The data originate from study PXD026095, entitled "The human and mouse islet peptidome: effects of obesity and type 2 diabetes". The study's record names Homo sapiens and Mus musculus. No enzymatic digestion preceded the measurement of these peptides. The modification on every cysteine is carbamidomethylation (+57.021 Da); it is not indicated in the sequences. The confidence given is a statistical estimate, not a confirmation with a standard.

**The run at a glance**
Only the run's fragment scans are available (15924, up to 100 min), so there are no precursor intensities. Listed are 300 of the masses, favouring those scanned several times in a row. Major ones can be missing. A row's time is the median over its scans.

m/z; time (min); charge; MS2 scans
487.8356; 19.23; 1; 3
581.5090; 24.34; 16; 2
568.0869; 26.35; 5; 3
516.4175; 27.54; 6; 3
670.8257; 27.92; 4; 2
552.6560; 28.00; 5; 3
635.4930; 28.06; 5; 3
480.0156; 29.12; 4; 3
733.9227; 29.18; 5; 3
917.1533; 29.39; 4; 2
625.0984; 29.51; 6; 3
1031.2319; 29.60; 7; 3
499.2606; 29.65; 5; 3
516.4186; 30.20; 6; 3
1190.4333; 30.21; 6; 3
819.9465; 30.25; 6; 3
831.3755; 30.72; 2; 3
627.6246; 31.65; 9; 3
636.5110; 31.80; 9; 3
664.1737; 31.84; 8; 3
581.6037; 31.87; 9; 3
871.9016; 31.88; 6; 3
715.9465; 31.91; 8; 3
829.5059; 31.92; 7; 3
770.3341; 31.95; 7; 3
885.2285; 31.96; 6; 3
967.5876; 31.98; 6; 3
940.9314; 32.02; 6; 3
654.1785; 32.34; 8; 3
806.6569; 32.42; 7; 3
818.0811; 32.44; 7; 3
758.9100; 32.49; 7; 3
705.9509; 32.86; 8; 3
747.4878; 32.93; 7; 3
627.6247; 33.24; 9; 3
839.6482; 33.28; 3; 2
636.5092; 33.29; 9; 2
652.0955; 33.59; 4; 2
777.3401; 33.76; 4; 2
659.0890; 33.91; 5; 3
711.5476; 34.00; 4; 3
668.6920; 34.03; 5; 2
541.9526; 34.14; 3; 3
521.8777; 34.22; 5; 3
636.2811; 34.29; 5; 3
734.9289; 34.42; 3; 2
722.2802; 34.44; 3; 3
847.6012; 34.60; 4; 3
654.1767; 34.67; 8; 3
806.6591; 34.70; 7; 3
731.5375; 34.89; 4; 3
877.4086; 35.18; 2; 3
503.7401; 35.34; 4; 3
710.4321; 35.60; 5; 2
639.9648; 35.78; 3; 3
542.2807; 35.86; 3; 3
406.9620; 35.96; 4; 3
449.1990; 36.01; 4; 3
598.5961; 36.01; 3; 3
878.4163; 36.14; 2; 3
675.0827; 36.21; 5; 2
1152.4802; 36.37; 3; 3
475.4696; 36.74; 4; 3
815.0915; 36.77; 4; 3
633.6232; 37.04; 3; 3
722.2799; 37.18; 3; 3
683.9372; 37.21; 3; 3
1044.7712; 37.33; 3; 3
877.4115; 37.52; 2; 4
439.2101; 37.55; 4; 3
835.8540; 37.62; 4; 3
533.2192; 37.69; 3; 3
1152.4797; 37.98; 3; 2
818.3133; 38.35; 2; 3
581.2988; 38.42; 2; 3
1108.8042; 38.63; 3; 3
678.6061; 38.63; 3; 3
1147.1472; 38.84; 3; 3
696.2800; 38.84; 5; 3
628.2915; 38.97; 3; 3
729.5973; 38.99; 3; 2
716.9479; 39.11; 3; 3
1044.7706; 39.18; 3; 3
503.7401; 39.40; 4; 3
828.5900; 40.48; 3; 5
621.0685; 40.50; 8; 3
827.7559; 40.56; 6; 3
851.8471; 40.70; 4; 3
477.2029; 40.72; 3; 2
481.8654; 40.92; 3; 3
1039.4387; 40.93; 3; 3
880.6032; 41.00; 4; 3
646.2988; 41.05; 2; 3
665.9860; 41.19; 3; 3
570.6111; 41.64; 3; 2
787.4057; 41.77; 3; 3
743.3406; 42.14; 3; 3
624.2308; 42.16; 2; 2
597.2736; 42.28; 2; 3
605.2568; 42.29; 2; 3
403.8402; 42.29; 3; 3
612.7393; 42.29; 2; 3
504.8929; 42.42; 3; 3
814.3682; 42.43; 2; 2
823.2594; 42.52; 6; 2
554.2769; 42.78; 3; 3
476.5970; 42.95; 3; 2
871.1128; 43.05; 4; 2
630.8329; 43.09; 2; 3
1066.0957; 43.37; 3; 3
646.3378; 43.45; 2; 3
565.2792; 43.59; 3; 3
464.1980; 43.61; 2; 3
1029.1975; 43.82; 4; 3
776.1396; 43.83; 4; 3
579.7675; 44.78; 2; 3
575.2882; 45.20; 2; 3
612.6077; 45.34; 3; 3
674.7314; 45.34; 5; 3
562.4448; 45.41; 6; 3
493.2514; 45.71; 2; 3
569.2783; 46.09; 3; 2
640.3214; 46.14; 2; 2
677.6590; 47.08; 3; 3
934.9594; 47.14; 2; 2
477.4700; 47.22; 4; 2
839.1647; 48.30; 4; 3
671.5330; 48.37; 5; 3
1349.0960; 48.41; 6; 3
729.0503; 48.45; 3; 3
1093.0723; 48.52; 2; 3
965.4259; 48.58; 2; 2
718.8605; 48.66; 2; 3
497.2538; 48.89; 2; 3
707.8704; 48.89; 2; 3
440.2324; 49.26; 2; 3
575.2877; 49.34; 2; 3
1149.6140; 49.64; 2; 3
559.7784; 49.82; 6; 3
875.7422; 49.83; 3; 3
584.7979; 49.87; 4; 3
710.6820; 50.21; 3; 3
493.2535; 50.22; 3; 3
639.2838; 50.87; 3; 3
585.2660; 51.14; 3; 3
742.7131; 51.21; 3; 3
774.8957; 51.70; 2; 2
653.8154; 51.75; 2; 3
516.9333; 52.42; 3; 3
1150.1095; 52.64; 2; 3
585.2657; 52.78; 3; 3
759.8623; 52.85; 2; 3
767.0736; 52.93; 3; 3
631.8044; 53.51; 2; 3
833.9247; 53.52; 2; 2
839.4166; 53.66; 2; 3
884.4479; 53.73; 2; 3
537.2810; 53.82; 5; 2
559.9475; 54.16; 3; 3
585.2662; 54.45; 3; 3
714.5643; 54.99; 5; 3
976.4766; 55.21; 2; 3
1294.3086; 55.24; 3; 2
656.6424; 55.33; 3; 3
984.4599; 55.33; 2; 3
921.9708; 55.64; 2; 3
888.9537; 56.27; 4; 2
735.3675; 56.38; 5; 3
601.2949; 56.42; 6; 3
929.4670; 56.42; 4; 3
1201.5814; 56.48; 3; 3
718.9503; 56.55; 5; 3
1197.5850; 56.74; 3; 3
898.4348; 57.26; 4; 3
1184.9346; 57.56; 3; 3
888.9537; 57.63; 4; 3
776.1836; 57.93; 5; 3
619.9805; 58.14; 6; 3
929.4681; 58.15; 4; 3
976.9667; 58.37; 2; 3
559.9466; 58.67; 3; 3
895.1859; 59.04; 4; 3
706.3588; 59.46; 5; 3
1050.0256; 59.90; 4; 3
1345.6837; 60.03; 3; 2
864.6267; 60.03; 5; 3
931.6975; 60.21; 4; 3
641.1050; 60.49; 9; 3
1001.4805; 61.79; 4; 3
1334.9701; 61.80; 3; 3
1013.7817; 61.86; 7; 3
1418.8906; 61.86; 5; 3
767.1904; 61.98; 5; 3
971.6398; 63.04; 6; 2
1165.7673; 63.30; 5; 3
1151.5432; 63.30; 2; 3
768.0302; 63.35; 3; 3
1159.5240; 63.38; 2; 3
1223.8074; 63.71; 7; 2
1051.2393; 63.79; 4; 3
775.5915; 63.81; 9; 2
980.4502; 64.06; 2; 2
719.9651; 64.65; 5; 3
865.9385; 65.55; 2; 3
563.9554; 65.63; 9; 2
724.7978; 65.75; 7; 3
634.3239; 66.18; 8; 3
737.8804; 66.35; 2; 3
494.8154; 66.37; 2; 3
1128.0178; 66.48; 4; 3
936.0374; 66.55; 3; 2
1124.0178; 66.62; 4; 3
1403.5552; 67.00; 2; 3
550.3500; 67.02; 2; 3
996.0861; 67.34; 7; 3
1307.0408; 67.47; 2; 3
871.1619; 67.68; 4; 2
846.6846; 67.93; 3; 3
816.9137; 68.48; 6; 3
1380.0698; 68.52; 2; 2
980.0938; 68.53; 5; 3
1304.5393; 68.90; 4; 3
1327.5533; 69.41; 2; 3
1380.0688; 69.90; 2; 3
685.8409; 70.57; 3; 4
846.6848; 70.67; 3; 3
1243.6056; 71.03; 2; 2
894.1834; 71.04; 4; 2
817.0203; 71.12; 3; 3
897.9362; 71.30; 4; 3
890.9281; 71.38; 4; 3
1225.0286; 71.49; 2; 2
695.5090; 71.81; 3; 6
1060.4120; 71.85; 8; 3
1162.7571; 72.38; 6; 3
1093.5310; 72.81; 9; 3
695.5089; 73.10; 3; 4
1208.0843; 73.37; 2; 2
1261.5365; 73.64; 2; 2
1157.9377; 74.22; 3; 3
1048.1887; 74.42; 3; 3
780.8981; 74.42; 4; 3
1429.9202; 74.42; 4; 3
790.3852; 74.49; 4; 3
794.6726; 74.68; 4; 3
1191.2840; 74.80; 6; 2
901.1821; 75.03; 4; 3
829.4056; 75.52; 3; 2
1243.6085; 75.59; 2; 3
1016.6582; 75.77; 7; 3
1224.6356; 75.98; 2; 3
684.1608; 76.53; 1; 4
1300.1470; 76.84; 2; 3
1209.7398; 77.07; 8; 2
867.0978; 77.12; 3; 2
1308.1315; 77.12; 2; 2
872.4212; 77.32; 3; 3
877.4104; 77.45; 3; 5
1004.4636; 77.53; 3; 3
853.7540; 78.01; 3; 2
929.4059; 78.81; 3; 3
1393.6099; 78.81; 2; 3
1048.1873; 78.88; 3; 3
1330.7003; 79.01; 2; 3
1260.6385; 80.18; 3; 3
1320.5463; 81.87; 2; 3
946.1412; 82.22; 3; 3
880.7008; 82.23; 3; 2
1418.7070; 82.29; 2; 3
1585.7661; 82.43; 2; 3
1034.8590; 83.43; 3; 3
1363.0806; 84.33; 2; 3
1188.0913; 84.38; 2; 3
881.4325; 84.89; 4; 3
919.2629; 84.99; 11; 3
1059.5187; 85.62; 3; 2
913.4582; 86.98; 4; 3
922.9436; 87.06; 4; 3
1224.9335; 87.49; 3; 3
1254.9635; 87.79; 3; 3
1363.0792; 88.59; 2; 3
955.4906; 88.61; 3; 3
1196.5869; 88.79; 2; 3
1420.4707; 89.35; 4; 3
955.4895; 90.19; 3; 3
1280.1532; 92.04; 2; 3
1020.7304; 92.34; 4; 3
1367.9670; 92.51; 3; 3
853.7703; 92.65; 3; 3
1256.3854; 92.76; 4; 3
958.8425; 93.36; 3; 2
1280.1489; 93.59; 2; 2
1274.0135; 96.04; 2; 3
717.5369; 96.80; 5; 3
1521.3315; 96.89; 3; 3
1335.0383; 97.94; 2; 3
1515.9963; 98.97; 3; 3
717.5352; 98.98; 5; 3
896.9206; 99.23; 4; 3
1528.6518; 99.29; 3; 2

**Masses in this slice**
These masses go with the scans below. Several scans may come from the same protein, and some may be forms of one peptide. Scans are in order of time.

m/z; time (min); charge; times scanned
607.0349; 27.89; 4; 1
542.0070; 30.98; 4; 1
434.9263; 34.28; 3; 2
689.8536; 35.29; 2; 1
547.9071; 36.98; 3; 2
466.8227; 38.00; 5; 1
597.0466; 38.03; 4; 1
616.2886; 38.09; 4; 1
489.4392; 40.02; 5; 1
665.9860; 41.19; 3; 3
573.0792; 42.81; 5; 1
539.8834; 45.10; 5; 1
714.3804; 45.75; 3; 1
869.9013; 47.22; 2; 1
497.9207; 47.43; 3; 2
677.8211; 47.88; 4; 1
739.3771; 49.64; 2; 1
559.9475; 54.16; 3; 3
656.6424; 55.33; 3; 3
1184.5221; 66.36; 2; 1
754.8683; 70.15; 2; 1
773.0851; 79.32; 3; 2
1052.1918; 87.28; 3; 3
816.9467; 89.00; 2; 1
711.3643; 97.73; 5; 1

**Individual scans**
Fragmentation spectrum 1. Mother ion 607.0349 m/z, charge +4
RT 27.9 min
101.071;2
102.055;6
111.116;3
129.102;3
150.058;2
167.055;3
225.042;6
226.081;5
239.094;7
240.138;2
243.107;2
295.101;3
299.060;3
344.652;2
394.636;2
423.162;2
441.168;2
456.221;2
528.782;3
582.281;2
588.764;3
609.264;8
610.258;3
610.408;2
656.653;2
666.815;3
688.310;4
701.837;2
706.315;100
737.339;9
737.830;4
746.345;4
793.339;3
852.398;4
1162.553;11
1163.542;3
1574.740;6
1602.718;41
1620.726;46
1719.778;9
Annotation: 101.071: imm. Q, 102.055: a1+, 150.058: y1+, 226.081: b2-H2O+, 243.107: internal NQ, 344.652: y6-H2O++, 441.168: b4-H2O+, 582.281: b10++, 609.264: y5+, 688.310: y6-H2O+, 701.837: b13-H2O++, 706.315: y6+, 737.339: b14-H2O++, 737.830: b14-NH3++, 746.345: b14++, 852.398: b8-H2O+, 1163.542: b10+, 1602.718: b15-H2O+, 1620.726: b15+, 1719.778: b16+
Candidate: ENQSPDAKHRDAAAEVPSRDTM
Probability correct: 90%
Protein: Chromogranin-A (Chga, P26339, Mus musculus)

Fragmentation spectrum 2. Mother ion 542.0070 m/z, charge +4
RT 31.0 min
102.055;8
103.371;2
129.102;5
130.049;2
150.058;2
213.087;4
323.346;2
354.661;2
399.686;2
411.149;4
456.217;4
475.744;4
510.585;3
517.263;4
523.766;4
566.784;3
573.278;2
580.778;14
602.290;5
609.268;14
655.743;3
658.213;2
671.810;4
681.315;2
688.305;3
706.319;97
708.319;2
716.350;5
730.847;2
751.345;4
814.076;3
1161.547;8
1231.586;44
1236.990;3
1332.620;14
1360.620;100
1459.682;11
Against scan 1, this peptide measures about 260.11 Da lighter. The peaks in common include that scan's y1+, y5+ and y6+. Shifted by that mass: scan 1's b15+ to 1360.620 (b13+ here), b16+ to 1459.682 (b14+ here).
Annotation: 102.055: imm. E, 150.058: y1+, 213.087: internal PD, 411.149: b4+, 456.217: internal PSRD, 580.778: b11++, 609.268: y5+, 671.810: b13-H2O++, 688.305: y6-H2O+, 706.319: y6+, 1231.586: b12+, 1332.620: a13+, 1360.620: b13+, 1459.682: b14+
Candidate: (pyro)-QSPDAKHRDAAAEVPSRDTM
Probability correct: 90%
Protein: Chromogranin-A (Chga, P26339, Mus musculus)

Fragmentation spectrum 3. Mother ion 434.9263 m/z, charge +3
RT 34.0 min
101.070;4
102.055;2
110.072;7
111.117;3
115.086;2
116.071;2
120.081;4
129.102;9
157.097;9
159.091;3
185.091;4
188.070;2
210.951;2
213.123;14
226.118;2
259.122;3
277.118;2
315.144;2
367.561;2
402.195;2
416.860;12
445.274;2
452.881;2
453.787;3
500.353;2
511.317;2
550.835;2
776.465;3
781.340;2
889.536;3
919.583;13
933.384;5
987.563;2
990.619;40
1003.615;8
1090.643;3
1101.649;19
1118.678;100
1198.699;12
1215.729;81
Annotation: 101.070: imm. Q, 116.071: y1+, 157.097: a2+, 185.091: b2+, 213.123: y2+, 226.118: internal PQ, 919.583: y8+, 990.619: y9+, 1090.643: b10+, 1101.649: y10-NH3+, 1118.678: y10+, 1198.699: y11-NH3+, 1215.729: y11+
Candidate: SPQAPARRLLPP
Probability correct: 99%
Protein: ProSAAS (Pcsk1n, Q9QXV0, Mus musculus)

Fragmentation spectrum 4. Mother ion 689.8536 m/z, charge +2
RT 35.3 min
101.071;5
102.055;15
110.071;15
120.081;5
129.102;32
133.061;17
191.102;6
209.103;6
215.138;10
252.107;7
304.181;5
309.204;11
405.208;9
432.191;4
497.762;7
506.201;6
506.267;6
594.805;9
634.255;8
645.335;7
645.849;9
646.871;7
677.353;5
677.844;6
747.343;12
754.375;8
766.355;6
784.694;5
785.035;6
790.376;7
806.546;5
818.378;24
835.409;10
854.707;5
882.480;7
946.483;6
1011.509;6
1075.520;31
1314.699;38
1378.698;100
Annotation: 101.071: imm. Q, 102.055: imm. E, 191.102: y2+, 304.181: y3+, 506.201: b4+, 594.805: b10++, 634.255: b5+, 645.335: b11++, 747.343: b6+, 818.378: b7+, 882.480: b8-CH4SO+, 946.483: b8+, 1075.520: b9+, 1378.698: precursor+
Candidate: SRM(ox)DQLAKELTA
Probability correct: 99%
Protein: Chromogranin-A (Chga, P26339, Mus musculus)

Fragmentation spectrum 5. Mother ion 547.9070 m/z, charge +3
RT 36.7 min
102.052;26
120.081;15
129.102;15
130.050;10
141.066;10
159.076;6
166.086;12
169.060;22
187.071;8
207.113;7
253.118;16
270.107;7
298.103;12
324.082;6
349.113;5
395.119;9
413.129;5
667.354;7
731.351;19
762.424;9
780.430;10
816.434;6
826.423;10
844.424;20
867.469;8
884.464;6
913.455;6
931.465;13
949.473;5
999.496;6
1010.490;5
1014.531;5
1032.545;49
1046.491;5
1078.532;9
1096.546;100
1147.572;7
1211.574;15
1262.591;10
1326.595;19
Annotation: 120.081: imm. F, 159.076: a2+, 166.086: y1+, 169.060: b2-H2O+, 187.071: b2+, 253.118: y2+, 298.103: b3-H2O+, 413.129: b4-H2O+, 731.351: internal PDRSM(ox)K, 884.464: y7+, 999.496: y8+, 1032.545: y9-CH4SO+, 1078.532: y9-H2O+, 1096.546: y9+, 1147.572: y10-CH4SO+, 1211.574: y10+, 1326.595: y11+
Candidate: EGEDDPDRSM(ox)KLSF
Probability correct: 99%
Protein: Chromogranin-A (Chga, P26339, Mus musculus)

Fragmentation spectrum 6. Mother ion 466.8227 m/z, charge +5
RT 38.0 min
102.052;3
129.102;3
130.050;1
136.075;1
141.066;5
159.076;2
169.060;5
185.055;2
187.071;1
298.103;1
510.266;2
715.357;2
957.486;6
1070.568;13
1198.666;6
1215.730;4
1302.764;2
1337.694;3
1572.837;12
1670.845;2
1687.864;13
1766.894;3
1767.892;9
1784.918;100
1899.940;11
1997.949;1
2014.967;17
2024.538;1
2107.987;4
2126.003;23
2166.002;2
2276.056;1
Relative to scan 5, the neutral mass is about 688.38 Da heavier. Recurring here: that scan's b2+. Shifted by that mass: that scan's y7+ to 1572.837 (y13+ here), y8+ to 1687.864 (y14+ here), y9+ to 1784.918 (y15+ here), y10+ to 1899.940 (y16+ here), y11+ to 2014.967 (y17+ here).
Annotation: 136.075: imm. Y, 159.076: a2+, 169.060: b2-H2O+, 187.071: b2+, 298.103: b3-H2O+, 715.357: internal PDRSMK, 957.486: y8+, 1070.568: y9+, 1198.666: y10+, 1572.837: y13+, 1670.845: y14-NH3+, 1687.864: y14+, 1766.894: y15-H2O+, 1767.892: y15-NH3+, 1784.918: y15+, 1899.940: y16+, 1997.949: y17-NH3+, 2014.967: y17+, 2126.003: y18-H2O+
Candidate: EGEDDPDRSMKLSFRTRAYG
Probability correct: 90%
Protein: Chromogranin-A (Chga, P26339, Mus musculus)

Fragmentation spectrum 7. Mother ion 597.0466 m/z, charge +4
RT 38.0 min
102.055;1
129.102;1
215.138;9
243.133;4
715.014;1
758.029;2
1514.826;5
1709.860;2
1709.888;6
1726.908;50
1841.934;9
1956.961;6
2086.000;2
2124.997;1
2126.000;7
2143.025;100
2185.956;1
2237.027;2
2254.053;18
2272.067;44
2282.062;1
Annotation: 102.055: imm. E, 215.138: a2+, 243.133: b2+, 715.014: y18+++, 758.029: y19+++, 1514.826: y12+, 1709.888: y14-NH3+, 1726.908: y14+, 1841.934: y15+, 1956.961: y16+, 2086.000: y17+, 2124.997: y18-H2O+, 2126.000: y18-NH3+, 2143.025: y18+, 2254.053: y19-H2O+, 2272.067: y19+
Candidate: LEGEDDPDRSMKLSFRTRAY-(amid)
Probability correct: 90%
Protein: Chromogranin-A (Chga, P26339, Mus musculus)

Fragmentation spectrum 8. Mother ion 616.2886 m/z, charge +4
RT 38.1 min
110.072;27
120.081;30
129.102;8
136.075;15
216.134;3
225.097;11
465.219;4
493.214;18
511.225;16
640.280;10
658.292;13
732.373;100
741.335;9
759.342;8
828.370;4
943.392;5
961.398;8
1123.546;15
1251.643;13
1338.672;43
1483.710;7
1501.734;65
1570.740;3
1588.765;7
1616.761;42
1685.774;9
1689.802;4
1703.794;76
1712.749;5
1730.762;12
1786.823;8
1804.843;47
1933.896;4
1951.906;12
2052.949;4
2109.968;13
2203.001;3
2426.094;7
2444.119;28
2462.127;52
Annotation: 110.072: imm. H, 120.081: imm. F, 136.075: imm. Y, 216.134: internal SK, 225.097: b2+, 493.214: b5-H2O+, 511.225: b5+, 640.280: b6-H2O+, 658.292: b6+, 732.373: y6+, 741.335: b7-H2O+, 759.342: b7+, 943.392: b9-H2O+, 961.398: b9+, 1123.546: y9+, 1251.643: y10+, 1338.672: y11+, 1501.734: y12+, 1616.761: y13+, 1685.774: y14-H2O+, 1703.794: y14+, 1712.749: b15-H2O+, 1730.762: b15+, 1786.823: y15-H2O+, 1804.843: y15+, 1933.896: y16-H2O+, 1951.906: y16+, 2052.949: y17+, 2109.968: y18+, 2462.127: precursor+
Candidate: HSQGTFTSDYSKYLDSRRAQD
Probability correct: 99%
Protein: Pro-glucagon (Gcg, P55095, Mus musculus)

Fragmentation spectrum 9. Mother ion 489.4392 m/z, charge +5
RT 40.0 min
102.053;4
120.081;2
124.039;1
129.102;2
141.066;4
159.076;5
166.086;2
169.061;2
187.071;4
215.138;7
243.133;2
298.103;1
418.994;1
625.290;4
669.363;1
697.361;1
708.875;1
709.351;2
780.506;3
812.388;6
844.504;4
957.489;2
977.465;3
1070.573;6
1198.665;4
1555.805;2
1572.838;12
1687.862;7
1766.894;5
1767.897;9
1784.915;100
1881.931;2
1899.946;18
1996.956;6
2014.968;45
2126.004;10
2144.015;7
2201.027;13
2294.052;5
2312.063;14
Relative to scan 6, the neutral mass is about 113.08 Da heavier. Shared peaks include scan 6's y8+, y9+, y10+, y13+, y14+, y15+, y16+ and y17+.
Annotation: 120.081: imm. F, 159.076: internal EG-CO, 169.061: internal EG-H2O, 187.071: internal EG, 215.138: a2+, 243.133: b2+, 708.875: y12++, 957.489: y8+, 1070.573: y9+, 1198.665: y10+, 1555.805: y13-NH3+, 1572.838: y13+, 1687.862: y14+, 1766.894: y15-H2O+, 1767.897: y15-NH3+, 1784.915: y15+, 1881.931: y16-H2O+, 1899.946: y16+, 1996.956: y17-H2O+, 2014.968: y17+, 2126.004: y18-H2O+, 2144.015: y18+, 2201.027: y19+, 2312.063: y20-H2O+
Candidate: LEGEDDPDRSMKLSFRTRAYG
Probability correct: 99%
Protein: Chromogranin-A (Chga, P26339, Mus musculus)

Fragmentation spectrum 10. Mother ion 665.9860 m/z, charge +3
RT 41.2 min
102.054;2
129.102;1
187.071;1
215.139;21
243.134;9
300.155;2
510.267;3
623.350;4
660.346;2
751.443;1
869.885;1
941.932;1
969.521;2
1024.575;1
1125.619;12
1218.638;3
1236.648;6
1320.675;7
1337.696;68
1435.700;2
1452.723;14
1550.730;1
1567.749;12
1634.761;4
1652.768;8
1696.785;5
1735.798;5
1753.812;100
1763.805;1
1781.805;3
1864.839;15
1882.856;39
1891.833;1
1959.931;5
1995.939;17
Compared with scan 9, this peptide measures about 447.22 Da lighter. Shared peaks include that scan's b2+. Moved by the same mass: that scan's y8+ to 510.267 (y4+ here), y9+ to 623.350 (y5+ here), y10+ to 751.443 (y6+ here), y13+ to 1125.619 (y9+ here), y15+ to 1337.696 (y11+ here).
Annotation: 102.054: y1-H2O+, 187.071: internal EG, 215.139: a2+, 243.134: b2+, 300.155: b3+, 510.267: y4+, 623.350: y5+, 660.346: y11-H2O++, 751.443: y6+, 941.932: y16++, 969.521: y8+, 1125.619: y9+, 1320.675: y11-NH3+, 1337.696: y11+, 1435.700: y12-NH3+, 1452.723: y12+, 1550.730: y13-NH3+, 1567.749: y13+, 1696.785: y14+, 1735.798: y15-H2O+, 1753.812: y15+, 1864.839: y16-H2O+, 1882.856: y16+, 1995.939: precursor+
Candidate: LEGEDDPDRSMKLSFRT
Probability correct: 99%
Protein: Chromogranin-A (Chga, P26339, Mus musculus)

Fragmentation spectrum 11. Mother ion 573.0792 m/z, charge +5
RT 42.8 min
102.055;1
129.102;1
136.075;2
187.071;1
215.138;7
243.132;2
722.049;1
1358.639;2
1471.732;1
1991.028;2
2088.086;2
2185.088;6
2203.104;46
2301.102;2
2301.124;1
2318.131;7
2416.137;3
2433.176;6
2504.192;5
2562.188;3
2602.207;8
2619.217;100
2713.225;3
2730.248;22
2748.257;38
Against scan 9, this peptide measures about 418.20 Da heavier. Recurring here: that scan's b2+. Shifted by that mass: scan 9's y13+ to 1991.028 (y16+ here), y15+ to 2203.104 (y18+ here), y16+ to 2318.131 (y19+ here), y17+ to 2433.176 (y20+ here), y18+ to 2562.188 (y21+ here).
Annotation: 102.055: imm. E, 136.075: imm. Y, 187.071: internal EG, 215.138: a2+, 243.132: b2+, 1358.639: y11-NH3+, 1471.732: y12-NH3+, 1991.028: y16+, 2185.088: y18-H2O+, 2203.104: y18+, 2301.102: y19-NH3+, 2318.131: y19+, 2416.137: y20-NH3+, 2433.176: y20+, 2562.188: y21+, 2602.207: y22-NH3+, 2619.217: y22+, 2730.248: y23-H2O+, 2748.257: y23+
Candidate: LEGEDDPDRSMKLSFRTRAYGFRD
Probability correct: 90%
Protein: Chromogranin-A (Chga, P26339, Mus musculus)

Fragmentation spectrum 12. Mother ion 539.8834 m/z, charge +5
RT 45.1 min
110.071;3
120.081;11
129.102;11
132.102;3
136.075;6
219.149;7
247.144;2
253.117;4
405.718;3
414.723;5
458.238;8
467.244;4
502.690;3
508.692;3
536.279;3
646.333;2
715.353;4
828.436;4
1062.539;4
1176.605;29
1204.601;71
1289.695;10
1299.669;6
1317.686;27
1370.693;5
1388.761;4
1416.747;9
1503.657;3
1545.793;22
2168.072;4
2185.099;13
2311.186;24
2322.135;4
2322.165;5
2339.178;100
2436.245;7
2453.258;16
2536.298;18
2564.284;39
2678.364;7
Annotation: 120.081: imm. F, 132.102: y1+, 136.075: imm. Y, 405.718: b7-H2O++, 414.723: b7++, 458.238: b8++, 536.279: precursor-H2O^5, 715.353: b6+, 828.436: b7+, 1062.539: b9+, 1299.669: y22++, 2168.072: b18-NH3+, 2185.099: b18+, 2311.186: a20+, 2322.165: b20-NH3+, 2339.178: b20+, 2436.245: b21+, 2536.298: a22+, 2564.284: b22+
Candidate: PDRSMKLSFRTRAYGFRDPGPQL
Probability correct: 90%
Protein: Chromogranin-A (Chga, P26339, Mus musculus)

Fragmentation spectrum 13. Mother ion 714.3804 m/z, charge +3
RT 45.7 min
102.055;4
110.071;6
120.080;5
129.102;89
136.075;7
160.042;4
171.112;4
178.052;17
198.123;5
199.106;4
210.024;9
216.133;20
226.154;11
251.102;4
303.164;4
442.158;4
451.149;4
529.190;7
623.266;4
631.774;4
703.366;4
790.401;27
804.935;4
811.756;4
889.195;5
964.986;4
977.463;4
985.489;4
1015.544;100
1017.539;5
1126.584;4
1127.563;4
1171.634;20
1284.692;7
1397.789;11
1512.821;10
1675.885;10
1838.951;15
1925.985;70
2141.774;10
Annotation: 102.055: imm. E, 136.075: imm. Y, 171.112: internal LG, 198.123: b2-H2O+, 199.106: b2-NH3+, 216.133: b2+, 226.154: internal PK, 251.102: internal SY, 303.164: b3+, 442.158: internal YYD, 529.190: internal SYYD, 703.366: y6+, 790.401: y7+, 1015.544: y9+, 1171.634: y11+, 1397.789: y13+, 1512.821: y14+, 1675.885: y15+, 1838.951: y16+, 1925.985: y17+
Candidate: SKSYYDILGVPKSASERQI
Probability correct: 99%
Protein: DnaJ homolog subfamily B member 9 (Dnajb9, Q9QYI6, Mus musculus)

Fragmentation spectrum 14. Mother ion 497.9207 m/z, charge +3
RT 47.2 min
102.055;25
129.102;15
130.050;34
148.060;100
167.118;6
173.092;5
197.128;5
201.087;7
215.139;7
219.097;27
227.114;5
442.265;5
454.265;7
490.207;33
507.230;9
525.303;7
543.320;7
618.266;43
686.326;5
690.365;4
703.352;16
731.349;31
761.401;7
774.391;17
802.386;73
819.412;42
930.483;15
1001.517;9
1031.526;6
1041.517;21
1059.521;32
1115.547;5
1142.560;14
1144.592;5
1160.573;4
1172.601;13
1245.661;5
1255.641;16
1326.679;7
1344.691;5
Annotation: 102.055: imm. E, 130.050: y1-H2O+, 148.060: y1+, 173.092: internal TA, 197.128: internal LT-H2O, 201.087: y2-H2O+, 215.139: internal LT, 219.097: y2+, 227.114: b2-NH3+, 442.265: internal LAKE, 490.207: b4+, 618.266: b5+, 690.365: y6+, 703.352: a6+, 731.349: b6+, 761.401: y7+, 774.391: a7+, 802.386: b7+, 930.483: b8+, 1031.526: a9+, 1041.517: b9-H2O+, 1059.521: b9+, 1172.601: b10+, 1255.641: b11-H2O+, 1326.679: b12-H2O+, 1344.691: b12+
Candidate: SRMDQLAKELTAE
Probability correct: 99%
Protein: Chromogranin-A (Chga, P26339, Mus musculus)

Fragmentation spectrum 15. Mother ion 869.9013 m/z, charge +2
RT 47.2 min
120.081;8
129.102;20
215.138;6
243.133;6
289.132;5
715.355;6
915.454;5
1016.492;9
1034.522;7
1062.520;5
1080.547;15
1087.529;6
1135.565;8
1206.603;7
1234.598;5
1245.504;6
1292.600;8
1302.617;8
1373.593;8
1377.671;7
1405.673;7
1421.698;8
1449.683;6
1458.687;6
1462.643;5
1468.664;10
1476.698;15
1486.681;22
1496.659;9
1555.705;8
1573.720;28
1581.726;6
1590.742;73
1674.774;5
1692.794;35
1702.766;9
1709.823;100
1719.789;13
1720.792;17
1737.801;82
Against scan 10, the neutral mass is about 257.15 Da lighter. Recurring here: that scan's b2+. Moved by the same mass: scan 10's y11+ to 1080.547 (y9+ here), y15+ to 1496.659 (y13+ here).
Annotation: 120.081: imm. F, 215.138: a2+, 243.133: b2+, 715.355: internal PDRSMK, 1080.547: y9+, 1245.504: b11+, 1292.600: y11-H2O+, 1373.593: b12+, 1458.687: a13+, 1468.664: b13-H2O+, 1486.681: b13+, 1496.659: y13+, 1555.705: b14-H2O+, 1573.720: b14+
Candidate: LEGEDDPDRSMKLSF
Probability correct: 90%
Protein: Chromogranin-A (Chga, P26339, Mus musculus)

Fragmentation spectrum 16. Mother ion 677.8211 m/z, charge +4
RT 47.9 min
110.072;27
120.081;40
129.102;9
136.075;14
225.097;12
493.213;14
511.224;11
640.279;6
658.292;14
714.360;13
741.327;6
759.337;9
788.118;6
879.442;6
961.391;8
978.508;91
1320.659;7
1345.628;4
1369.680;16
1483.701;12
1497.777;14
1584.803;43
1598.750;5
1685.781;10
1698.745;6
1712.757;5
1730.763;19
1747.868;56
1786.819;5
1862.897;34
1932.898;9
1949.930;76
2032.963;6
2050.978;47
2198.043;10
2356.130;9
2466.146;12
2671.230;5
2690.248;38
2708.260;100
Relative to scan 8, this peptide measures about 246.13 Da heavier. Shared peaks include scan 8's b2+, b5+, b6+, b7+, b9+ and b15+. Shifted by that mass: that scan's y6+ to 978.508 (y8+ here), y9+ to 1369.680 (y11+ here), y10+ to 1497.777 (y12+ here), y11+ to 1584.803 (y13+ here), y12+ to 1747.868 (y14+ here).
Annotation: 110.072: imm. H, 120.081: imm. F, 136.075: imm. Y, 225.097: b2+, 493.213: b5-H2O+, 511.224: b5+, 640.279: b6-H2O+, 658.292: b6+, 741.327: b7-H2O+, 759.337: b7+, 961.391: b9+, 978.508: y8+, 1369.680: y11+, 1497.777: y12+, 1584.803: y13+, 1712.757: b15-H2O+, 1730.763: b15+, 1747.868: y14+, 1862.897: y15+, 1932.898: y16-NH3+, 1949.930: y16+, 2032.963: y17-H2O+, 2050.978: y17+, 2198.043: y18+, 2356.130: y20+, 2466.146: y21-H2O+, 2708.260: precursor+
Candidate: HSQGTFTSDYSKYLDSRRAQDFV
Probability correct: 99%
Protein: Pro-glucagon (Gcg, P55095, Mus musculus)

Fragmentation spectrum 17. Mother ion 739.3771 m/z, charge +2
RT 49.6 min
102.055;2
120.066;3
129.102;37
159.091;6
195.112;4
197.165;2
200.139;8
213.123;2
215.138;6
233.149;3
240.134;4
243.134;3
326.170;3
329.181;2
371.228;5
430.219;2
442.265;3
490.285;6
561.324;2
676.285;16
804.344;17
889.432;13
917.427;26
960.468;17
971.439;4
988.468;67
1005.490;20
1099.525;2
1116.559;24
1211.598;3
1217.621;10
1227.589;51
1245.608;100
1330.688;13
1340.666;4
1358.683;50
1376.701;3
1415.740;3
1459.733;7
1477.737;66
Annotation: 102.055: y1-H2O+, 120.066: y1+, 159.091: imm. W, 200.139: internal AK, 215.138: y2-H2O+, 233.149: y2+, 243.134: internal EL, 329.181: internal AKE, 371.228: internal KEL, 430.219: b3+, 442.265: internal LAKE, 490.285: y4+, 561.324: y5+, 676.285: b5+, 804.344: b6+, 889.432: a7+, 917.427: b7+, 960.468: a8+, 971.439: b8-NH3+, 988.468: b8+, 1099.525: b9-NH3+, 1116.559: b9+, 1227.589: b10-H2O+, 1245.608: b10+, 1330.688: a11+, 1340.666: b11-H2O+, 1358.683: b11+, 1477.737: precursor+
Candidate: WSRMDQLAKELT
Probability correct: 99%
Protein: Chromogranin-A (Chga, P26339, Mus musculus)

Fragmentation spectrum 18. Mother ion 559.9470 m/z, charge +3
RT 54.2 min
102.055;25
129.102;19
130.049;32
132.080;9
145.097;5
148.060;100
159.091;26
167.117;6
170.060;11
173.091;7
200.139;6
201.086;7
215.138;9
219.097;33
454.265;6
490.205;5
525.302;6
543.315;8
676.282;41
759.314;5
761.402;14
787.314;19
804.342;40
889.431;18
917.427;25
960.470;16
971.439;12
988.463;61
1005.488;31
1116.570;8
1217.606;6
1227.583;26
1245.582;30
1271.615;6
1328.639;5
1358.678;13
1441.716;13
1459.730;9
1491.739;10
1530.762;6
Against scan 14, the neutral mass is about 186.08 Da heavier. Shared peaks include that scan's y1+, y2+ and y7+. Moved by the same mass: scan 14's b4+ to 676.282 (b5+ here), b5+ to 804.342 (b6+ here), b6+ to 917.427 (b7+ here), b7+ to 988.463 (b8+ here), b10+ to 1358.678 (b11+ here).
Annotation: 102.055: imm. E, 130.049: y1-H2O+, 145.097: internal TA-CO, 148.060: y1+, 159.091: imm. W, 173.091: internal TA, 200.139: internal AK, 201.086: y2-H2O+, 215.138: internal LT, 219.097: y2+, 490.205: internal SRMD, 676.282: b5+, 761.402: y7+, 787.314: b6-NH3+, 804.342: b6+, 889.431: a7+, 917.427: b7+, 960.470: a8+, 971.439: b8-NH3+, 988.463: b8+, 1227.583: b10-H2O+, 1358.678: b11+, 1441.716: b12-H2O+, 1459.730: b12+, 1491.739: y13+, 1530.762: b13+
Candidate: WSRMDQLAKELTAE
Probability correct: 99%
Protein: Chromogranin-A (Chga, P26339, Mus musculus)

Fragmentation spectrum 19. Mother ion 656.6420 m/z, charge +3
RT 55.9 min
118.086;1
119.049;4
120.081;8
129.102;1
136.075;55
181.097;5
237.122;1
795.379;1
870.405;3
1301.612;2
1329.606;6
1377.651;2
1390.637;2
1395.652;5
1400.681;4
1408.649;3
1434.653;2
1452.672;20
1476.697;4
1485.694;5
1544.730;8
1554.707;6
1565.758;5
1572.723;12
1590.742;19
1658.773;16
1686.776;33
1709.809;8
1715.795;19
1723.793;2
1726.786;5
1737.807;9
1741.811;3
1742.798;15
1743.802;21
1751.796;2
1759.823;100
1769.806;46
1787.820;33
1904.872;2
Annotation: 181.097: b2-H2O+, 1377.651: y14+, 1476.697: b15+, 1751.796: y18-H2O+, 1769.806: y18+
Candidate: TPSTM(ox)GSTLDIPSATDSASL
Probability correct: 45%
Protein: Matrix metalloproteinase-19 (Mmp19, Q9JHI0, Mus musculus), if the peptide is right

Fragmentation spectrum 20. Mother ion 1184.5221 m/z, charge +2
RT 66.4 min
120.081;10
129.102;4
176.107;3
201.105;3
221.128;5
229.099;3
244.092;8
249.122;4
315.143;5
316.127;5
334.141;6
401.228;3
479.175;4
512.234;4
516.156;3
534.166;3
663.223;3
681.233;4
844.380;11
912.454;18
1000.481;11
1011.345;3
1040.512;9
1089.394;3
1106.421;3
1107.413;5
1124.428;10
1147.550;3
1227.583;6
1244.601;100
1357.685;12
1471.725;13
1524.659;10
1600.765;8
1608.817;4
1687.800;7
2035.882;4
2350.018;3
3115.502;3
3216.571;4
Annotation: 120.081: imm. F, 221.128: a2+, 244.092: internal EN, 249.122: b2+, 315.143: y2-H2O+, 316.127: y2-NH3+, 401.228: internal PFR, 479.175: b4+, 512.234: internal PEGLD, 663.223: b6-H2O+, 681.233: b6+, 844.380: y7+, 1000.481: y8+, 1011.345: b9+, 1106.421: b10-H2O+, 1107.413: b10-NH3+, 1124.428: b10+, 1147.550: y9+, 1227.583: y10-NH3+, 1244.601: y10+, 1357.685: y11+, 1471.725: y12+, 1524.659: b13+, 1600.765: y13+, 1687.800: y14+, 2035.882: b18+
Candidate: FTDDSDSENLPFRPEGLDQW
Probability correct: 99%
Protein: Peptide YY (Pyy, Q9EPS2, Mus musculus)

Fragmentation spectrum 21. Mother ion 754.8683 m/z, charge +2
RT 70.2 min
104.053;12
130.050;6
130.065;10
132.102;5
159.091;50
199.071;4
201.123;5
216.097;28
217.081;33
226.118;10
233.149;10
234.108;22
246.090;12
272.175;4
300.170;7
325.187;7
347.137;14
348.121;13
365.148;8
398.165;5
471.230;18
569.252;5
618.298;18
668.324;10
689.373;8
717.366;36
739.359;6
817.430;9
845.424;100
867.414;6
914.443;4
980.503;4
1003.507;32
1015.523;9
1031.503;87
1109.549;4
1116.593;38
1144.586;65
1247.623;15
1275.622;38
Annotation: 104.053: imm. M, 159.091: imm. W, 216.097: y2-H2O+, 217.081: y2-NH3+, 234.108: y2+, 246.090: internal MN, 272.175: internal WL-CO, 300.170: internal WL, 347.137: y3-H2O+, 348.121: y3-NH3+, 365.148: y3+, 471.230: b4+, 618.298: b5+, 689.373: a6+, 717.366: b6+, 817.430: a7+, 845.424: b7+, 1003.507: a8+, 1031.503: b8+, 1116.593: a9+, 1144.586: b9+, 1247.623: a10+, 1275.622: b10+
Candidate: RAQDFVQWLMNT
Probability correct: 99%
Protein: Pro-glucagon (Gcg, P55095, Mus musculus)

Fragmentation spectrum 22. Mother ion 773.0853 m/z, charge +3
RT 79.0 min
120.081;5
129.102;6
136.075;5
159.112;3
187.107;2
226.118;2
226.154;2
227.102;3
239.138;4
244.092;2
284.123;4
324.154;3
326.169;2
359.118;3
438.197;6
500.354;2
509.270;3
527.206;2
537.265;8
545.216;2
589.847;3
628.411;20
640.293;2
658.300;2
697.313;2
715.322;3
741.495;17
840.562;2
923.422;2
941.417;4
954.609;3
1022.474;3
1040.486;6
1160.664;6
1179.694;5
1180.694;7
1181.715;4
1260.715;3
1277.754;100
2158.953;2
Annotation: 159.112: a2+, 187.107: b2+, 227.102: internal PE, 244.092: internal DQ, 284.123: b3-H2O+, 324.154: internal PPE, 326.169: internal PEV, 359.118: internal DQD, 438.197: internal PPEN, 500.354: y4+, 527.206: b5-H2O+, 537.265: internal PPENV, 545.216: b5+, 628.411: y6+, 640.293: b6-H2O+, 658.300: b6+, 697.313: b7-H2O+, 715.322: b7+, 741.495: y7+, 840.562: y8+, 941.417: b9+, 954.609: y9+, 1022.474: b10-H2O+, 1040.486: b10+, 1180.694: y11+, 1260.715: y12-NH3+, 1277.754: y12+
Candidate: SVDQDLGPEVPPENVLGALLRV
Probability correct: 99%
Protein: ProSAAS (Pcsk1n, Q9QXV0, Mus musculus)

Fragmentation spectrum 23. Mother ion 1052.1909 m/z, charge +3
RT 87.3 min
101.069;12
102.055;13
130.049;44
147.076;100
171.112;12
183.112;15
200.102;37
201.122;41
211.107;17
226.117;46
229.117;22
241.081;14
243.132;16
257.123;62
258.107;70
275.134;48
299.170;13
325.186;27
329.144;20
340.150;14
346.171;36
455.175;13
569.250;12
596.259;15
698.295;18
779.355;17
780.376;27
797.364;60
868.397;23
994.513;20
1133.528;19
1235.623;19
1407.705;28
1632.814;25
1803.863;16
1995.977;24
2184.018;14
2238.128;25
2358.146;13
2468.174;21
Annotation: no ion series assigned
Candidate: no peptide assigned

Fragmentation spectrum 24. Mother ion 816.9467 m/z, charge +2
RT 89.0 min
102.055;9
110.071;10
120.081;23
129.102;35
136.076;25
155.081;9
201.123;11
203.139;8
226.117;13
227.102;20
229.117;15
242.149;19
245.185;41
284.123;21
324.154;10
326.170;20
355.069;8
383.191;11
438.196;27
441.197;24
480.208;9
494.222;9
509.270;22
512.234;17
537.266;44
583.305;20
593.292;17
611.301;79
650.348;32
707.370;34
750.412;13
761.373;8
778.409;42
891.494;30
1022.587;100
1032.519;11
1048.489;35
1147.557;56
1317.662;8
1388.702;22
Annotation: 102.055: imm. E, 155.081: internal GP, 201.123: a2+, 227.102: internal PE, 229.117: b2+, 242.149: internal LGA, 245.185: y2+, 284.123: internal GPE, 324.154: internal PPE, 326.170: internal PEV, 383.191: b4+, 438.196: internal PPEN, 494.222: b5-H2O+, 512.234: b5+, 537.266: internal PPENV, 583.305: a6+, 593.292: b6-H2O+, 611.301: b6+, 650.348: internal PPENVL, 1022.587: y10+, 1048.489: b10+, 1147.557: b11+, 1317.662: b13+, 1388.702: b14+
Candidate: DLGPEVPPENVLGALL
Probability correct: 99%
Protein: ProSAAS (Pcsk1n, Q9QXV0, Mus musculus)

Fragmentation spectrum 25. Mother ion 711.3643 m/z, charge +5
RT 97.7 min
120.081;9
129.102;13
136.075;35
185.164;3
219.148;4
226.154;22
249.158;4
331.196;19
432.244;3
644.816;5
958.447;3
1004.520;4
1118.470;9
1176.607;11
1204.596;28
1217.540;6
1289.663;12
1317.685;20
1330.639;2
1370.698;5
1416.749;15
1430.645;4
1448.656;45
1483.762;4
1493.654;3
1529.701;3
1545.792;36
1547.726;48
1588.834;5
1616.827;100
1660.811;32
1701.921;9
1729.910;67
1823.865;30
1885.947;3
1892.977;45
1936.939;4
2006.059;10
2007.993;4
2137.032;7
Annotation: no ion series assigned
Candidate: no peptide assigned

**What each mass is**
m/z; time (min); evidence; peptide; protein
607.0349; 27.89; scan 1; ENQSPDAKHRDAAAEVPSRDTM; Chga
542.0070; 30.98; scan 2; (pyro)-QSPDAKHRDAAAEVPSRDTM; Chga
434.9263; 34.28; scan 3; SPQAPARRLLPP; Pcsk1n
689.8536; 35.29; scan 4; SRM(ox)DQLAKELTA; Chga
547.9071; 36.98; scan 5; EGEDDPDRSM(ox)KLSF; Chga
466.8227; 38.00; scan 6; EGEDDPDRSMKLSFRTRAYG; Chga
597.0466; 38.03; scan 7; LEGEDDPDRSMKLSFRTRAY-(amid); Chga
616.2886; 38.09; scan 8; HSQGTFTSDYSKYLDSRRAQD; Gcg
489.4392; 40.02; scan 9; LEGEDDPDRSMKLSFRTRAYG; Chga
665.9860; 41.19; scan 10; LEGEDDPDRSMKLSFRT; Chga
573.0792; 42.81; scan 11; LEGEDDPDRSMKLSFRTRAYGFRD; Chga
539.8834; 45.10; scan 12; PDRSMKLSFRTRAYGFRDPGPQL; Chga
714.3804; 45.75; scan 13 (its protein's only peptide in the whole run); SKSYYDILGVPKSASERQI; Dnajb9 (rests on one peptide)
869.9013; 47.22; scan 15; LEGEDDPDRSMKLSF; Chga
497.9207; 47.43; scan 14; SRMDQLAKELTAE; Chga
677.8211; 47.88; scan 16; HSQGTFTSDYSKYLDSRRAQDFV; Gcg
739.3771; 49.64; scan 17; WSRMDQLAKELT; Chga
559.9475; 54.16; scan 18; WSRMDQLAKELTAE; Chga
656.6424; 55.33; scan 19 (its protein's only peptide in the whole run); TPSTM(ox)GSTLDIPSATDSASL (only a guess); Mmp19, if the peptide is right (rests on one peptide)
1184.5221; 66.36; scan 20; FTDDSDSENLPFRPEGLDQW; Pyy
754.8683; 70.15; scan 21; RAQDFVQWLMNT; Gcg
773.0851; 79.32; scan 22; SVDQDLGPEVPPENVLGALLRV; Pcsk1n
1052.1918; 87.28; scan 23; not assigned; -
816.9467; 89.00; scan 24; DLGPEVPPENVLGALL; Pcsk1n
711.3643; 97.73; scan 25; not assigned; -

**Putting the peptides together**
- Scans 1, 2, 4, 5, 6, 7, 9, 10, 11, 12, 14, 15, 17 and 18: 14 peptides of Chromogranin-A (Chga, P26339, Mus musculus). These scans cover residues 129-150, 358-371 and 374-402 of its 463 residues.
- Scans 3, 22 and 24: 3 peptides of ProSAAS (Pcsk1n, Q9QXV0, Mus musculus). These scans cover residues 219-240 and 247-258 of its 258 residues.
- Scans 8, 16 and 21: 3 peptides of Pro-glucagon (Gcg, P55095, Mus musculus). These scans cover residues 53-81 of its 180 residues.